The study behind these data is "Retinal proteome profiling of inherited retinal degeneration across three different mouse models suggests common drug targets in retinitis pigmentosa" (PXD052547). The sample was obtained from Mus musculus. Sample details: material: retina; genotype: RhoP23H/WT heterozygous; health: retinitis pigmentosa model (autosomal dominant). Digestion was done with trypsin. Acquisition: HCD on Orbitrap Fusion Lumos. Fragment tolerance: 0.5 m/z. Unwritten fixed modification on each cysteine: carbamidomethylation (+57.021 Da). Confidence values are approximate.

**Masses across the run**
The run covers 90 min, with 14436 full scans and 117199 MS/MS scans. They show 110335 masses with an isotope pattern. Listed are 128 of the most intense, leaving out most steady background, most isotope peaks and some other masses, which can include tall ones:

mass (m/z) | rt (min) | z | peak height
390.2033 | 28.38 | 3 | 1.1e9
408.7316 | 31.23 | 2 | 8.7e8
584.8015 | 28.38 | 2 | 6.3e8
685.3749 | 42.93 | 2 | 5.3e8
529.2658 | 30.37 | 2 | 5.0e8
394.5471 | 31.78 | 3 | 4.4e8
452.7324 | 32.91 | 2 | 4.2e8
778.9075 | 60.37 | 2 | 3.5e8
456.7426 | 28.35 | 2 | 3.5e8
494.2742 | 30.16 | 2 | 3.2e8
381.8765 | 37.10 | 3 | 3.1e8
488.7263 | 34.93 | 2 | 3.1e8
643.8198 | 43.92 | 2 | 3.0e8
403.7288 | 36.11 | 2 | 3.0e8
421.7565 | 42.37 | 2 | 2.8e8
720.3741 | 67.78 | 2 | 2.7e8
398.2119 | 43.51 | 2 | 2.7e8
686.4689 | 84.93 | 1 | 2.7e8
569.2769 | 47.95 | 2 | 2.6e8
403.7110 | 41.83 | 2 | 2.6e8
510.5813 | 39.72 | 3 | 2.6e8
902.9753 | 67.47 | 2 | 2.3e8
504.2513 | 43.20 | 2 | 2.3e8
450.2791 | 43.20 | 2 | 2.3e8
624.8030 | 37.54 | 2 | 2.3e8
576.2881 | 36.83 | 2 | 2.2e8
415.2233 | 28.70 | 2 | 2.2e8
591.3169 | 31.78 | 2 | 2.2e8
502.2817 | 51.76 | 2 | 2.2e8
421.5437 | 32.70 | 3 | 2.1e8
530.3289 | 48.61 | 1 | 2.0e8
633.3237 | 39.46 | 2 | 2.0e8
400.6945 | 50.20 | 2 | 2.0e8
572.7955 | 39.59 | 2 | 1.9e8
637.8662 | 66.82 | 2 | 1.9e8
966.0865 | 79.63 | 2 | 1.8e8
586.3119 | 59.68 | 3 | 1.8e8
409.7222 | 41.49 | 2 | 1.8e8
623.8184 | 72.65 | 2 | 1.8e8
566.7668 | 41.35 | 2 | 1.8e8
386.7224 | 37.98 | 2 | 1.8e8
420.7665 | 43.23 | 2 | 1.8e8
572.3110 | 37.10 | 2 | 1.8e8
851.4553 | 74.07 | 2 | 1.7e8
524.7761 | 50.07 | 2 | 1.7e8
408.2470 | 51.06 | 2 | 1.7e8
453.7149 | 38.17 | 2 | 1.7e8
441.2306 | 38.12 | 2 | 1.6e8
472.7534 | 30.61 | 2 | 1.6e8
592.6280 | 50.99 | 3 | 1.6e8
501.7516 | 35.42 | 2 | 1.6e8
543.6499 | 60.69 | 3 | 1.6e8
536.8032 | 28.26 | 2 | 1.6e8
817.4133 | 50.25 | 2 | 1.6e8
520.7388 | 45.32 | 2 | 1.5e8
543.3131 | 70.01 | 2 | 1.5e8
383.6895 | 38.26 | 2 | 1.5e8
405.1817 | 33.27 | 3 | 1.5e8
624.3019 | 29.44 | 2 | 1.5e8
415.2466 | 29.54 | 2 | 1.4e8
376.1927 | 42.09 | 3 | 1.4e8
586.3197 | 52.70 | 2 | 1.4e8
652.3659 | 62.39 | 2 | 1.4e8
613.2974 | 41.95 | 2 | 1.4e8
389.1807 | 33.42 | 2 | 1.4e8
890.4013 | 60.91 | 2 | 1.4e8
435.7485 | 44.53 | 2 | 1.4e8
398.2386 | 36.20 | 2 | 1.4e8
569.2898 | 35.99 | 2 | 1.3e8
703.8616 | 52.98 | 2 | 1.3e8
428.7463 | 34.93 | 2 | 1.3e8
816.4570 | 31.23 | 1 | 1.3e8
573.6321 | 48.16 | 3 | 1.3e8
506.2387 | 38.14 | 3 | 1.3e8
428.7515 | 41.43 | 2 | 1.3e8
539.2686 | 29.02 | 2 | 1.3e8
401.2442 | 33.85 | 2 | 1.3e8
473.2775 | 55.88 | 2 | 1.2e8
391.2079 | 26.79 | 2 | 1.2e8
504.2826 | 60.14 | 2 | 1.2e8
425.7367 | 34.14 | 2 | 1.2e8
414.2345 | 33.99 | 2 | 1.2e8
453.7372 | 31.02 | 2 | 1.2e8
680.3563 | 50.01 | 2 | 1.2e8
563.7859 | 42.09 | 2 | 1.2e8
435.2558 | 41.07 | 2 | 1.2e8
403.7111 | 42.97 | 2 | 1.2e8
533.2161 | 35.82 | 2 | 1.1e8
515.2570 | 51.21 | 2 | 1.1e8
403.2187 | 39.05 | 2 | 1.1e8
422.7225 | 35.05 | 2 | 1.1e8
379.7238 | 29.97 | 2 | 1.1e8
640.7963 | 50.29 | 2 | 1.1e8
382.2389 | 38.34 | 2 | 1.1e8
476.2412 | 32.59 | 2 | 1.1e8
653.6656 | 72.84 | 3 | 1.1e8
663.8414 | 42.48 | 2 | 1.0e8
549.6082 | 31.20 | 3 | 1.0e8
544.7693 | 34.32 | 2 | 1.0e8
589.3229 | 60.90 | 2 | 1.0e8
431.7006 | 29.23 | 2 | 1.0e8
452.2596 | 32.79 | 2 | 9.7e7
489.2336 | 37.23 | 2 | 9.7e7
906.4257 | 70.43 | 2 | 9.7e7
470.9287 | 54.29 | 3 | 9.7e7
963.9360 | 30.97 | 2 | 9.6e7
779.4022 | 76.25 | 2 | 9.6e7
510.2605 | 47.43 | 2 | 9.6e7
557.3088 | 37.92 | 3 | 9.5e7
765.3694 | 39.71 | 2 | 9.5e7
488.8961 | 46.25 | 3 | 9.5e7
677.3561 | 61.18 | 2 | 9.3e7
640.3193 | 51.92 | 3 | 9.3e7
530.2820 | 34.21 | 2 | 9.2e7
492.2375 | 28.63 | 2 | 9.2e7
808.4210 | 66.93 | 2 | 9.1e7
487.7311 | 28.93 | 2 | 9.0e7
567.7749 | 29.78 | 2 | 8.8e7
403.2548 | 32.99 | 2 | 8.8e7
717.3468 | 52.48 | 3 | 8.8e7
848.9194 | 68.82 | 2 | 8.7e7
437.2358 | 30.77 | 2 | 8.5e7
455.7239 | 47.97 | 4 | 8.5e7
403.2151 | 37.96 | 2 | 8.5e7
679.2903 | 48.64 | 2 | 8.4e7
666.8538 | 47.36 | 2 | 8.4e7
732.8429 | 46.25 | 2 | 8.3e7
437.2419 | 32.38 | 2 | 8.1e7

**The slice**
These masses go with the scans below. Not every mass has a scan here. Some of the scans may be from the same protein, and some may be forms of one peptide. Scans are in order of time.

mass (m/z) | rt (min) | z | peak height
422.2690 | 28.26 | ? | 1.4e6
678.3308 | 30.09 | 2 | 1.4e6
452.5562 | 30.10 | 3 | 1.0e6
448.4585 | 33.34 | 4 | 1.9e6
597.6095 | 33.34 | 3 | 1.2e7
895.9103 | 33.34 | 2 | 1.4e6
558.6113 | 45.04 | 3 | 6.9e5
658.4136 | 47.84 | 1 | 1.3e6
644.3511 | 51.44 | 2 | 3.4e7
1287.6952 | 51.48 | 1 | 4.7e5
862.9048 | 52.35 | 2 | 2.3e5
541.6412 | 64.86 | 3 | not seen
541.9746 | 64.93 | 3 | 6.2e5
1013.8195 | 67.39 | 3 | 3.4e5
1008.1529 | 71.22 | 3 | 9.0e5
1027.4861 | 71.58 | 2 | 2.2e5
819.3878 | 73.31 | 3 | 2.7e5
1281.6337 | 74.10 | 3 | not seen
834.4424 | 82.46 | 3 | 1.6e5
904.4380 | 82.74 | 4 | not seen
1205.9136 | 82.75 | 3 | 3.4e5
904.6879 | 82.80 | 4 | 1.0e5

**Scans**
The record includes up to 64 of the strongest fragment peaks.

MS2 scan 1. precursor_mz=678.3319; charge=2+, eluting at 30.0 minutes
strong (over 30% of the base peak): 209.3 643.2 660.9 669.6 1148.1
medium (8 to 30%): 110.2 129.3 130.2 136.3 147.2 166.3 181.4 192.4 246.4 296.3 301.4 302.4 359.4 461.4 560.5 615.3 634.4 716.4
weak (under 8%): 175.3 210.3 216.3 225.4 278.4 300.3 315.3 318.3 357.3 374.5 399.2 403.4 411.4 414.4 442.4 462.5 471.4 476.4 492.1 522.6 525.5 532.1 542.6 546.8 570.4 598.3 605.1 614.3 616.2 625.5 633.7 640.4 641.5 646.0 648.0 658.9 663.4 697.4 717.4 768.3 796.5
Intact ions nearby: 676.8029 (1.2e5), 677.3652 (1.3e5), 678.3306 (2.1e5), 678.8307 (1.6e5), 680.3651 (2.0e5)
Possible sequences: {"AHSDGGDGVVSQVK": 0.99}
Peak labels:
- imm. H, 110.2
- y1-H2O+, 129.3
- y1+, 147.2
- b2+, 209.3
- y2+, 246.4
- b3-H2O+, 278.4
- b3+, 296.3
- y3-NH3+, 357.3
- y3+, 374.5
- b4+, 411.4
- y4+, 461.4
- y4+ 13C, 462.5
- y5-H2O+, 542.6
- y5+, 560.5
- b7+, 640.4
- y13++, 643.2
- precursor-H2O++, 669.6
- b8+, 697.4
- b9+, 796.5

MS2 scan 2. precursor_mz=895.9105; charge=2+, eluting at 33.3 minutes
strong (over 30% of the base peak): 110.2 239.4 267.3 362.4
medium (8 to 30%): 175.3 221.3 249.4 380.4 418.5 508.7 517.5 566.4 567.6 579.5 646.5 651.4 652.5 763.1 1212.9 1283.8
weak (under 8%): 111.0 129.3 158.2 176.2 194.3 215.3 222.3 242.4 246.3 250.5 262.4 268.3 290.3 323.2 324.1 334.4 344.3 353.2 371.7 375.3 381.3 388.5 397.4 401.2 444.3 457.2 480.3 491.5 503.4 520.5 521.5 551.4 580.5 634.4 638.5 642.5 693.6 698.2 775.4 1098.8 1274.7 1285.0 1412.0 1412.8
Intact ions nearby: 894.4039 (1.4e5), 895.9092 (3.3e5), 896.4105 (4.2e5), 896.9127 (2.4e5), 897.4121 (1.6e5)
Possible sequences: {"HELQANCYEEVKDR": 0.99}
Peak labels:
- y1+, 175.3
- a2+, 239.4
- b2-H2O+, 249.4
- b2+, 267.3
- y2+, 290.3
- b3-H2O+, 362.4
- b3+, 380.4
- b3+ 13C, 381.3
- y3+, 418.5
- b4-NH3+, 491.5
- y4+, 517.5
- a5+, 551.4
- b5+, 579.5
- b5+ 13C, 580.5
- y10++, 642.5
- y5+, 646.5
- b6+, 693.6
- y12++, 763.1
- y6+, 775.4
- b10+, 1274.7
- y10+, 1283.8
- y10+ 13C, 1285.0

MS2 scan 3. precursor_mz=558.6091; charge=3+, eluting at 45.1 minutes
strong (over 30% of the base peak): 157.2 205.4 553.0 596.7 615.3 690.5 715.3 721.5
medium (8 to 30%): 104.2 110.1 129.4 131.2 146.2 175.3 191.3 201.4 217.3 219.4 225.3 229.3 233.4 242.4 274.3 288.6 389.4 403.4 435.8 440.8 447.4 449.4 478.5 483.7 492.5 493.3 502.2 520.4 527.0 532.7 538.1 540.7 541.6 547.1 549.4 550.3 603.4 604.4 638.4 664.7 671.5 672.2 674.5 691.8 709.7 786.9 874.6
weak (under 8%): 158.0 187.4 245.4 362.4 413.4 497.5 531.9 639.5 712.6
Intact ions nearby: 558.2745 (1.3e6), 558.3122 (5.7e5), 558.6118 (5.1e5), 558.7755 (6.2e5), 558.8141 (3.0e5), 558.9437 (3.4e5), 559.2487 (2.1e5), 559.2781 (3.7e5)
Possible sequences: {"TMVLHCQ(deam)LSAEEVR": 0.55, "TMVLHCQLSAEEVR isolated at M+1": 0.35}
A deamidated peptide is hard to tell from a heavier isotope of the unmodified one.
Peak labels (best match):
- imm. M, 104.2
- imm. H, 110.1
- y1-H2O+, 157.2
- y1+, 175.3
- a2+, 205.4
- b2+, 233.4
- y2+, 274.3
- y3+, 403.4
- y9++, 547.1
- precursor-H2O+++, 553.0
- y5+, 603.4
- y10++, 615.3
- y11++, 672.2
- y6+, 690.5
- y12-H2O++, 712.6
- y12++, 721.5

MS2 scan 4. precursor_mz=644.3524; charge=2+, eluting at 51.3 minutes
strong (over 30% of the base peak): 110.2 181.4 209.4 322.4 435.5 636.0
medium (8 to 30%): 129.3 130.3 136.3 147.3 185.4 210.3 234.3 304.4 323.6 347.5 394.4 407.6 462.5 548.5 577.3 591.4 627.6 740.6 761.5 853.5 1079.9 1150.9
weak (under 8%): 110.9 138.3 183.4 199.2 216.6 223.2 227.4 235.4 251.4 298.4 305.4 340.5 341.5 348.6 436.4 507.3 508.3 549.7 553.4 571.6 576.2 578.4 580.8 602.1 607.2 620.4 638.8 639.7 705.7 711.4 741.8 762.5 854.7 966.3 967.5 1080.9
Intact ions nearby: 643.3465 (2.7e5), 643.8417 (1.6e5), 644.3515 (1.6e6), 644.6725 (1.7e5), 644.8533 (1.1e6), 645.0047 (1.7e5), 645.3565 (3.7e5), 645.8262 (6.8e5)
Possible sequences: {"HALIIYDDLSK": 0.99}
Peak labels:
- y1-H2O+, 129.3
- imm. Y, 136.3
- y1+, 147.3
- a2+, 181.4
- b2+, 209.4
- y2+, 234.3
- b3-H2O+, 304.4
- b3+, 322.4
- y3+, 347.5
- a4+, 407.6
- b4+, 435.5
- b4+ 13C, 436.4
- y4+, 462.5
- b5+, 548.5
- y10++, 576.2
- y5+, 577.3
- y6+, 740.6
- y7+, 853.5
- y7+ 13C, 854.7
- y9+, 1079.9
- y9+ 13C, 1080.9
- y10+, 1150.9

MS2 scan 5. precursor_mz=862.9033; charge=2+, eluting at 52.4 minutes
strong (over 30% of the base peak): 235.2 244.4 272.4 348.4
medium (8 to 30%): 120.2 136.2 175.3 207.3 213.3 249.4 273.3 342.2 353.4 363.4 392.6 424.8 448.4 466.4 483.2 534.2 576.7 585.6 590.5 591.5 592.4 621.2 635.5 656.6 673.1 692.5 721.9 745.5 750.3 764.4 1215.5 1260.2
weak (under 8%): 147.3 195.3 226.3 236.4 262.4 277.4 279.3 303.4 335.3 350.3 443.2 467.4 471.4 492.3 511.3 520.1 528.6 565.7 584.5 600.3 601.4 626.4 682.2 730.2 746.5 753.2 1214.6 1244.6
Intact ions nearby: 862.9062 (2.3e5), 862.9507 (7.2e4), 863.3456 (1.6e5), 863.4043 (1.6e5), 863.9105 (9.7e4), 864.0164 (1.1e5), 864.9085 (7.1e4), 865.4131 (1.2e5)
Possible sequences: {"YALYDATYETK(carb)ESK": 0.65, "YALYDATYETKESK(carb)": 0.25}
The doubt is over which residue is modified.
Peak labels (best match):
- y1+, 147.3
- a2+, 207.3
- b2+, 235.2
- b3+, 348.4
- y3+, 363.4
- a4+, 483.2
- b4+, 511.3
- y4+, 534.2
- b5+, 626.4
- y5+, 635.5
- y6+, 764.4
- y10+, 1214.6

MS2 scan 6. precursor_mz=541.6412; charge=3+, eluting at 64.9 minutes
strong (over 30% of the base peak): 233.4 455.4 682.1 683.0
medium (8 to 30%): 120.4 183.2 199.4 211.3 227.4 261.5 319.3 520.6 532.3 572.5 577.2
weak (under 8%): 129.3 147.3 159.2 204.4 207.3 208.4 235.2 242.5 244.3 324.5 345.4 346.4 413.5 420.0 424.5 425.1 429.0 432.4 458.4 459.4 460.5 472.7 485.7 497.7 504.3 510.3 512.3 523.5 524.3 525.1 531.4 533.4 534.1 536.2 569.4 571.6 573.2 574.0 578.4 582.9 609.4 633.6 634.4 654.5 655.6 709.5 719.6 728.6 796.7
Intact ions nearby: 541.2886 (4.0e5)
Possible sequences: {"LFPLIQAMHPSLAGK": 0.95}
Peak labels:
- a2+, 233.4
- y13+++, 455.4
- y10++, 520.6
- y6+, 572.5
- y11++, 577.2
- y13++, 682.1
- y7+, 709.5

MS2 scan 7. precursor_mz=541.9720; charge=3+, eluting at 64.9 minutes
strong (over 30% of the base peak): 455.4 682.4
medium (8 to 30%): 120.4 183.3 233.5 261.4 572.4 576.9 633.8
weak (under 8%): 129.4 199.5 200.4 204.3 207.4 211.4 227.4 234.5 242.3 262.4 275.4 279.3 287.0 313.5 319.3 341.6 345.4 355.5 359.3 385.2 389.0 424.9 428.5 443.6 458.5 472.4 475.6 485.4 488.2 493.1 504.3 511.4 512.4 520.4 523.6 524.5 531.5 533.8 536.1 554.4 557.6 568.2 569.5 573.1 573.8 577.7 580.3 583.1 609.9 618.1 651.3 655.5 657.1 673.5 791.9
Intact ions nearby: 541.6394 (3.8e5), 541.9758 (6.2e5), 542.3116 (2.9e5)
Possible sequences: {"LFPLIQ(deam)AMHPSLAGK": 0.40, "LFPLIQAMHPSLAGK isolated at M+1": 0.10}
A deamidated peptide is hard to tell from a heavier isotope of the unmodified one.
Peak labels (best match):
- y2+, 204.3
- b2+, 261.4
- y13+++, 455.4
- precursor-H2O+++, 536.1
- y6+, 572.4
- y12++, 633.8
- y13++, 682.4

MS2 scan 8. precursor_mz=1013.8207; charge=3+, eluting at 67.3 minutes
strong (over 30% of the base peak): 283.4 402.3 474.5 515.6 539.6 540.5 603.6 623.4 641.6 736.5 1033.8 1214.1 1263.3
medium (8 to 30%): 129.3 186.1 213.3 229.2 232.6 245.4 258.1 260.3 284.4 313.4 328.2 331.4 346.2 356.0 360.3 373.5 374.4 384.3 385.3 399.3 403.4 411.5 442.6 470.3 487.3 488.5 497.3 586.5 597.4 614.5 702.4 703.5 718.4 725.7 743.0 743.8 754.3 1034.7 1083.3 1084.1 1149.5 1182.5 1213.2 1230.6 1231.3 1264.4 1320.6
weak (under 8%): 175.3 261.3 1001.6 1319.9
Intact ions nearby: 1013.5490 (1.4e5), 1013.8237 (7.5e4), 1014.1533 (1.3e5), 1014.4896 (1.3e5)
Possible sequences: {"SGDAAIVEMVPGKPM(ox)CVESFSQYPPLGR isolated at M+1": 0.65, "SGDAAIVEMVPGKPM(ox)CVESFSQ(deam)YPPLGR": 0.20}
A deamidated peptide is hard to tell from a heavier isotope of the unmodified one.
Peak labels (best match):
- y1+, 175.3
- y2+, 232.6
- b3+, 260.3
- b4-H2O+, 313.4
- b4+, 331.4
- b5-H2O+, 384.3
- b5+, 402.3
- b5+ 13C, 403.4
- y4+, 442.6
- b6+, 515.6
- y5+, 539.6
- y5+ 13C, 540.5
- b7+, 614.5
- y6+, 702.4
- y6+ 13C, 703.5
- b8-H2O+, 725.7
- y18++, 1033.8
- y19++, 1083.3
- y21++, 1213.2

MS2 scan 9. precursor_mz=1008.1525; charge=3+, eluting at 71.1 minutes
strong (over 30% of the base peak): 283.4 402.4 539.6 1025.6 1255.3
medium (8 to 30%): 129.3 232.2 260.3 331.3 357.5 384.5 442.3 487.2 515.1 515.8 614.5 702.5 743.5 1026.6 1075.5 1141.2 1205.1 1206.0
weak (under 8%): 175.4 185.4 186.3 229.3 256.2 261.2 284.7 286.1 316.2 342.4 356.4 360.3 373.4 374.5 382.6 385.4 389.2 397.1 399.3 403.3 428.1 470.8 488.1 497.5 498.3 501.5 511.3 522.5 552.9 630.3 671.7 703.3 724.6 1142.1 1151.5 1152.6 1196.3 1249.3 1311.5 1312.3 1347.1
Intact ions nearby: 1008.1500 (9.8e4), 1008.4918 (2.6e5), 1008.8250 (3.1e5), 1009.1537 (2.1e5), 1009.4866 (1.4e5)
Possible sequences: {"SGDAAIVEMVPGKPMCVESFSQYPPLGR": 0.99}
Peak labels:
- y1+, 175.4
- y2+, 232.2
- b3+, 260.3
- b4+, 331.3
- b5+, 402.4
- b5+ 13C, 403.3
- y4+, 442.3
- a6+ or b10++, 487.2
- b6-H2O+, 497.5
- b6+, 515.1
- y5-NH3+, 522.5
- y5+, 539.6
- b7+, 614.5
- y6+, 702.5
- b8+, 743.5
- y18++, 1025.6
- y19++, 1075.5
- y21++, 1205.1
- y23++, 1311.5
- y24++, 1347.1

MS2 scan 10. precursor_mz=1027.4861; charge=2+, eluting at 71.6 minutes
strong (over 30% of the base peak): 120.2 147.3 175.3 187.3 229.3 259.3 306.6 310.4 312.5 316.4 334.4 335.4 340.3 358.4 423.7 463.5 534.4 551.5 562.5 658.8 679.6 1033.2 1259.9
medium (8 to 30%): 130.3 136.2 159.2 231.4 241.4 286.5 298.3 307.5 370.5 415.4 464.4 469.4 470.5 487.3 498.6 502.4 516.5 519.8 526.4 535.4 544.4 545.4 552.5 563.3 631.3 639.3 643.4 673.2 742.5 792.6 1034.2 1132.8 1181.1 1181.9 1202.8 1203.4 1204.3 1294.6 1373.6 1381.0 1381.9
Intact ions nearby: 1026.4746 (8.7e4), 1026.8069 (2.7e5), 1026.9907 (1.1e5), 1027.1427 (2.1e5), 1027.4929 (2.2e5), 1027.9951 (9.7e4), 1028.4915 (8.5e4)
Possible sequences: {"EEVEGESLDLCLQQLYK isolated at M+1": 0.40, "EEVEGESLDLCLQ(deam)QLYK": 0.10, "EEVEGESLDLCLQQ(deam)LYK": 0.05}
Peak labels (best match):
- y1-NH3+, 130.3
- imm. Y, 136.2
- y1+, 147.3
- a2+, 231.4
- b2-H2O+, 241.4
- b2+, 259.3
- y2+, 310.4
- b3-H2O+, 340.3
- b3+, 358.4
- b4-H2O+, 469.4
- b4+, 487.3
- a5+, 516.5
- b5-H2O+, 526.4
- b5+, 544.4
- y4+, 551.5
- y4+ 13C, 552.5
- y5+, 679.6
- b7-H2O+, 742.5
- y6+, 792.6
- y11+, 1381.0

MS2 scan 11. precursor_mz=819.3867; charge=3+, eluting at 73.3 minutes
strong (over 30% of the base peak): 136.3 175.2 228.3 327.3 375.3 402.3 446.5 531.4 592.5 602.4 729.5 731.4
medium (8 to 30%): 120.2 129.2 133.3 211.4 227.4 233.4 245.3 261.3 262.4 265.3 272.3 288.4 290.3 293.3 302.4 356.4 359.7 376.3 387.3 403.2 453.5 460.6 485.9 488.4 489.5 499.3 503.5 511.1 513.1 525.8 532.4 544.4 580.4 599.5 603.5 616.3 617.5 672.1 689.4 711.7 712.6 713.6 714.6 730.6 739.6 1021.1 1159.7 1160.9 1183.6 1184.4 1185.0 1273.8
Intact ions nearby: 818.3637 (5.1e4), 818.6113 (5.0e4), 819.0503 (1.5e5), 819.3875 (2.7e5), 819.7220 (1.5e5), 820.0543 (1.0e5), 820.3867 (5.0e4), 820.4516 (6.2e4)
Possible sequences: {"IFNIQLEDEGLYECEAENIR isolated at M+1": 0.90}
Peak labels:
- imm. F, 120.2
- imm. Y, 136.3
- y1+, 175.2
- b2+, 261.3
- y2+, 288.4
- b3+, 375.3
- b3+ 13C, 376.3
- y3+, 402.3
- y7++, 446.5
- b4+, 488.4
- y4+, 531.4
- y4+ 13C, 532.4
- b10++, 580.4
- y9++, 592.5
- y5+, 602.4
- y5+ 13C, 603.5
- b5+, 616.3
- b5+ 13C, 617.5
- b6+, 729.5
- b6+ 13C, 730.6
- y6+, 731.4
- b10+, 1159.7
- b10+ 13C, 1160.9
- y9+, 1183.6

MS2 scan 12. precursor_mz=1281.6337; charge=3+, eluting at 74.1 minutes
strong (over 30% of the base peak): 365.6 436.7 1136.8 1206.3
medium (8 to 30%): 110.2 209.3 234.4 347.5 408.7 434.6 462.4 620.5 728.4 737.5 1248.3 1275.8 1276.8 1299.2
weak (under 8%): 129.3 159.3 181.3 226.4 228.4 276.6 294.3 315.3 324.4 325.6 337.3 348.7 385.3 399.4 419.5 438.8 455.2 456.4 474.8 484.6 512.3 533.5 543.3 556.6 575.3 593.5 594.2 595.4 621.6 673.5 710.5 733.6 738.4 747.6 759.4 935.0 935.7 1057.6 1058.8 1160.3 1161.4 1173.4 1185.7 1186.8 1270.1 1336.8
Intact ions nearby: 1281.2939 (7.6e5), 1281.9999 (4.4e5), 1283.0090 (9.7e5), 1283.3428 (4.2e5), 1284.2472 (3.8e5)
Possible sequences: none found

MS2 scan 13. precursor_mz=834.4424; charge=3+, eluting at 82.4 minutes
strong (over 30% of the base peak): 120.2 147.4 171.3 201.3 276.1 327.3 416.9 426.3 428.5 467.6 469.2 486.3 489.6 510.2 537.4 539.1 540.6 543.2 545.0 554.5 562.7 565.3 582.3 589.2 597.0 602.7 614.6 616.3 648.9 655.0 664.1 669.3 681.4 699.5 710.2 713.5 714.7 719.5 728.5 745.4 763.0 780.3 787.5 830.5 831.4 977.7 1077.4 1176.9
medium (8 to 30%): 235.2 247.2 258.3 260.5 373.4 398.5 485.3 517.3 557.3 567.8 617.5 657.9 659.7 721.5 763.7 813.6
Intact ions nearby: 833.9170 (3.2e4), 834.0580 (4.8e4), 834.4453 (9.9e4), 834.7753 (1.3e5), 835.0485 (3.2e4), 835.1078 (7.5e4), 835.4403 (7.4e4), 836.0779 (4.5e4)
Possible sequences: {"GMSLNLEPDNVGVVVFGNDK(carb)LIK": 0.40}
Peak labels:
- imm. F, 120.2
- y1+, 147.4
- b3-H2O+, 258.3
- y2+, 260.5
- b3+, 276.1
- y3+, 373.4
- b5-H2O+, 485.3
- b12++, 614.6
- b6+, 616.3
- y5+, 659.7
- b13++, 664.1
- b14++, 713.5
- b7+, 745.4
- b15++, 763.0
- y7-NH3+, 813.6
- y7+, 830.5
- y8+, 977.7

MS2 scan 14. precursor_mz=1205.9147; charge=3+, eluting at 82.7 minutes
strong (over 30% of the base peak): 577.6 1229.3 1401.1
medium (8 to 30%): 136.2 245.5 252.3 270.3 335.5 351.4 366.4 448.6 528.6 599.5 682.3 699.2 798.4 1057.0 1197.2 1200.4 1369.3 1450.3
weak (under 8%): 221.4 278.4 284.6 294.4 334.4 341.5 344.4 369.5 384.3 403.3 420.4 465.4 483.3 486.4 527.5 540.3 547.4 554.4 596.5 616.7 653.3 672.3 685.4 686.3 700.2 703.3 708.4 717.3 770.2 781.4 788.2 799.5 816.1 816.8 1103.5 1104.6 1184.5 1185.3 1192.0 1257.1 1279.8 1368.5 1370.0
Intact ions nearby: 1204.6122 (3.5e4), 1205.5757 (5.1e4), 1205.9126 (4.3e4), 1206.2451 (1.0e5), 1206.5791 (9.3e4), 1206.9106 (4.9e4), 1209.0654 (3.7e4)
Possible sequences: {"IGYNPATVPFVPISGWHGDNM(ox)LEPSPN(deam)MPWFK": 0.40, "IGYNPATVPFVPISGWHGDN(deam)M(ox)LEPSPNMPWFK": 0.35}
The doubt is over which residue is modified.
Peak labels (best match):
- imm. Y, 136.2
- y2+, 294.4
- b3+, 334.4
- b4+, 448.6
- b5-H2O+, 527.5
- b5-NH3+, 528.6
- y4+, 577.6
- b6-NH3+, 599.5
- b6+, 616.7
- b8+, 816.8
- precursor-H2O+++, 1200.4
- y21++, 1229.3
- y24++, 1401.1
- y25++, 1450.3

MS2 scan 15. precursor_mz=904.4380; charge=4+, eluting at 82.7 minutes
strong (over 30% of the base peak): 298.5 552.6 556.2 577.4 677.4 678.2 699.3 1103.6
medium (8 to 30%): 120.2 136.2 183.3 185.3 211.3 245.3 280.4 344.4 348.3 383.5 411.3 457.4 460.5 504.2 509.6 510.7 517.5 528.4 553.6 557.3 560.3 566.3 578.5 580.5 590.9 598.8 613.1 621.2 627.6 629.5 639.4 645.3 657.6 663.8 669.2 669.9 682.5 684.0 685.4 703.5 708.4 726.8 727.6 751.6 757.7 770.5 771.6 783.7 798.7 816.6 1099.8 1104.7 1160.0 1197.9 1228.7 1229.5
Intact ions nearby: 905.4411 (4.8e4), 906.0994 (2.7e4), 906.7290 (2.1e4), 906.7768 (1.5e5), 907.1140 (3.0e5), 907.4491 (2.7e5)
Possible sequences: {"IGYNPATVPFVPISGWHGDNM(ox)LEPSPNMPWFK": 0.90}
Peak labels:
- imm. F, 120.2
- imm. Y, 136.2
- y7++, 460.5
- y9++, 552.6
- y4-NH3+, 560.3
- y4+, 577.4
- y4+ 13C, 578.5
- b7-H2O+, 699.3
- y5+, 708.4
- b8+, 816.6
- y9+, 1103.6
- y9+ 13C, 1104.7
- y21++ or a12+, 1228.7

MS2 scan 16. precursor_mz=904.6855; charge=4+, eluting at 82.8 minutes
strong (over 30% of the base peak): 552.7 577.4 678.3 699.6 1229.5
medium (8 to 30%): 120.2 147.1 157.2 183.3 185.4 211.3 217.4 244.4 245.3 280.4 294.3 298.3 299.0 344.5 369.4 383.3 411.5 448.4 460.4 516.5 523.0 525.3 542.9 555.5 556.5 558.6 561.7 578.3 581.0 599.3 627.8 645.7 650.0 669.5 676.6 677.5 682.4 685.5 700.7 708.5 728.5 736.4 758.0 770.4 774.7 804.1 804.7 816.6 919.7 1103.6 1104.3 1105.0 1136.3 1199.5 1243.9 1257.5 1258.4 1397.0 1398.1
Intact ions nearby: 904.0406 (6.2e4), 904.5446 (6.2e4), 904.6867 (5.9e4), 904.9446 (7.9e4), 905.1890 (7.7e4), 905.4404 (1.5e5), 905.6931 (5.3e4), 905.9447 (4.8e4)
Possible sequences: {"IGYNPATVPFVPISGWHGDN(deam)M(ox)LEPSPNMPWFK": 0.45, "IGYNPATVPFVPISGWHGDNM(ox)LEPSPNMPWFK isolated at M+1": 0.25, "IGYNPATVPFVPISGWHGDNM(ox)LEPSPN(deam)MPWFK": 0.05}
Peak labels (best match):
- imm. F, 120.2
- y1+, 147.1
- y2+, 294.3
- b4+, 448.4
- y7++, 460.4
- y9++, 552.7
- y4+, 577.4
- y4+ 13C, 578.3
- b7-H2O+, 699.6
- b7-H2O+ 13C, 700.7
- y5+, 708.5
- y13++ or y6-H2O+, 804.7
- b8+, 816.6
- y7+, 919.7
- y9+, 1103.6
- b21++, 1136.3
- y21++, 1229.5
- b23++, 1257.5
- b26++, 1398.1

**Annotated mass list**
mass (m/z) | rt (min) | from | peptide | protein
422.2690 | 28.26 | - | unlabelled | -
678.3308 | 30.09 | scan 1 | AHSDGGDGVVSQVK | Cntn1
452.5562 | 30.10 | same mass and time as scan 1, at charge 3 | AHSDGGDGVVSQVK | Cntn1
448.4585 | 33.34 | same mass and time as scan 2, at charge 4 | HELQANCYEEVKDR | Cfl1
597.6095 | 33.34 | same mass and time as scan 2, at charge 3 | HELQANCYEEVKDR | Cfl1
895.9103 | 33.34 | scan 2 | HELQANCYEEVKDR | Cfl1
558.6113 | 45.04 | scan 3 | TMVLHCQ(deam)LSAEEVR (uncertain) | C2cd2l
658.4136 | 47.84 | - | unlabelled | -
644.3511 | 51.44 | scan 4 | HALIIYDDLSK | Atp5f1a
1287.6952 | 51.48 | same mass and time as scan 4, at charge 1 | HALIIYDDLSK | Atp5f1a
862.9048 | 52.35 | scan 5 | YALYDATYETK(carb)ESK (site uncertain) | Cfl1 (or a close relative)
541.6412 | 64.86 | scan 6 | LFPLIQAMHPSLAGK | Pabpc1
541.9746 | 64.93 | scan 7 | LFPLIQ(deam)AMHPSLAGK (only a guess) | Pabpc1, if the peptide is right
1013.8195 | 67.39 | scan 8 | SGDAAIVEMVPGKPM(ox)CVESFSQYPPLGR isolated at M+1 (uncertain) | Eef1a2
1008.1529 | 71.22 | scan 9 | SGDAAIVEMVPGKPMCVESFSQYPPLGR | Eef1a2
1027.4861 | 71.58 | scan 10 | EEVEGESLDLCLQQLYK isolated at M+1 (only a guess) | Ppm1e, if the peptide is right
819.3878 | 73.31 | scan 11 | IFNIQLEDEGLYECEAENIR isolated at M+1 | Cntn1
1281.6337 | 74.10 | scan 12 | unlabelled | -
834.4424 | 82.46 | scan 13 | GMSLNLEPDNVGVVVFGNDK(carb)LIK (only a guess) | Atp5f1a, if the peptide is right
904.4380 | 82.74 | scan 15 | IGYNPATVPFVPISGWHGDNM(ox)LEPSPNMPWFK | Eef1a2
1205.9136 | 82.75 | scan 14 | IGYNPATVPFVPISGWHGDNM(ox)LEPSPN(deam)MPWFK (only a guess) | Eef1a2, if the peptide is right
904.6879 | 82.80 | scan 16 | IGYNPATVPFVPISGWHGDN(deam)M(ox)LEPSPNMPWFK (only a guess) | Eef1a2, if the peptide is right

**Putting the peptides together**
- Scans 1 and 11: 2 peptides of Contactin-1 (Cntn1, P12960). These scans cover residues 297-316 and 980-993 of its 1020 residues.
- Scans 2 and 5: 2 peptides of Cofilin-1 (Cfl1, P18760). These scans cover residues 82-95 and 133-146 of its 166 residues. 1 of the peptides could also come from a close relative.
- Scans 8, 9 and 15: 2 peptides of Elongation factor 1-alpha 2 (Eef1a2, P62631). These scans cover residues 181-212 and 396-423 of its 463 residues. Scans 14 and 16 may belong here too.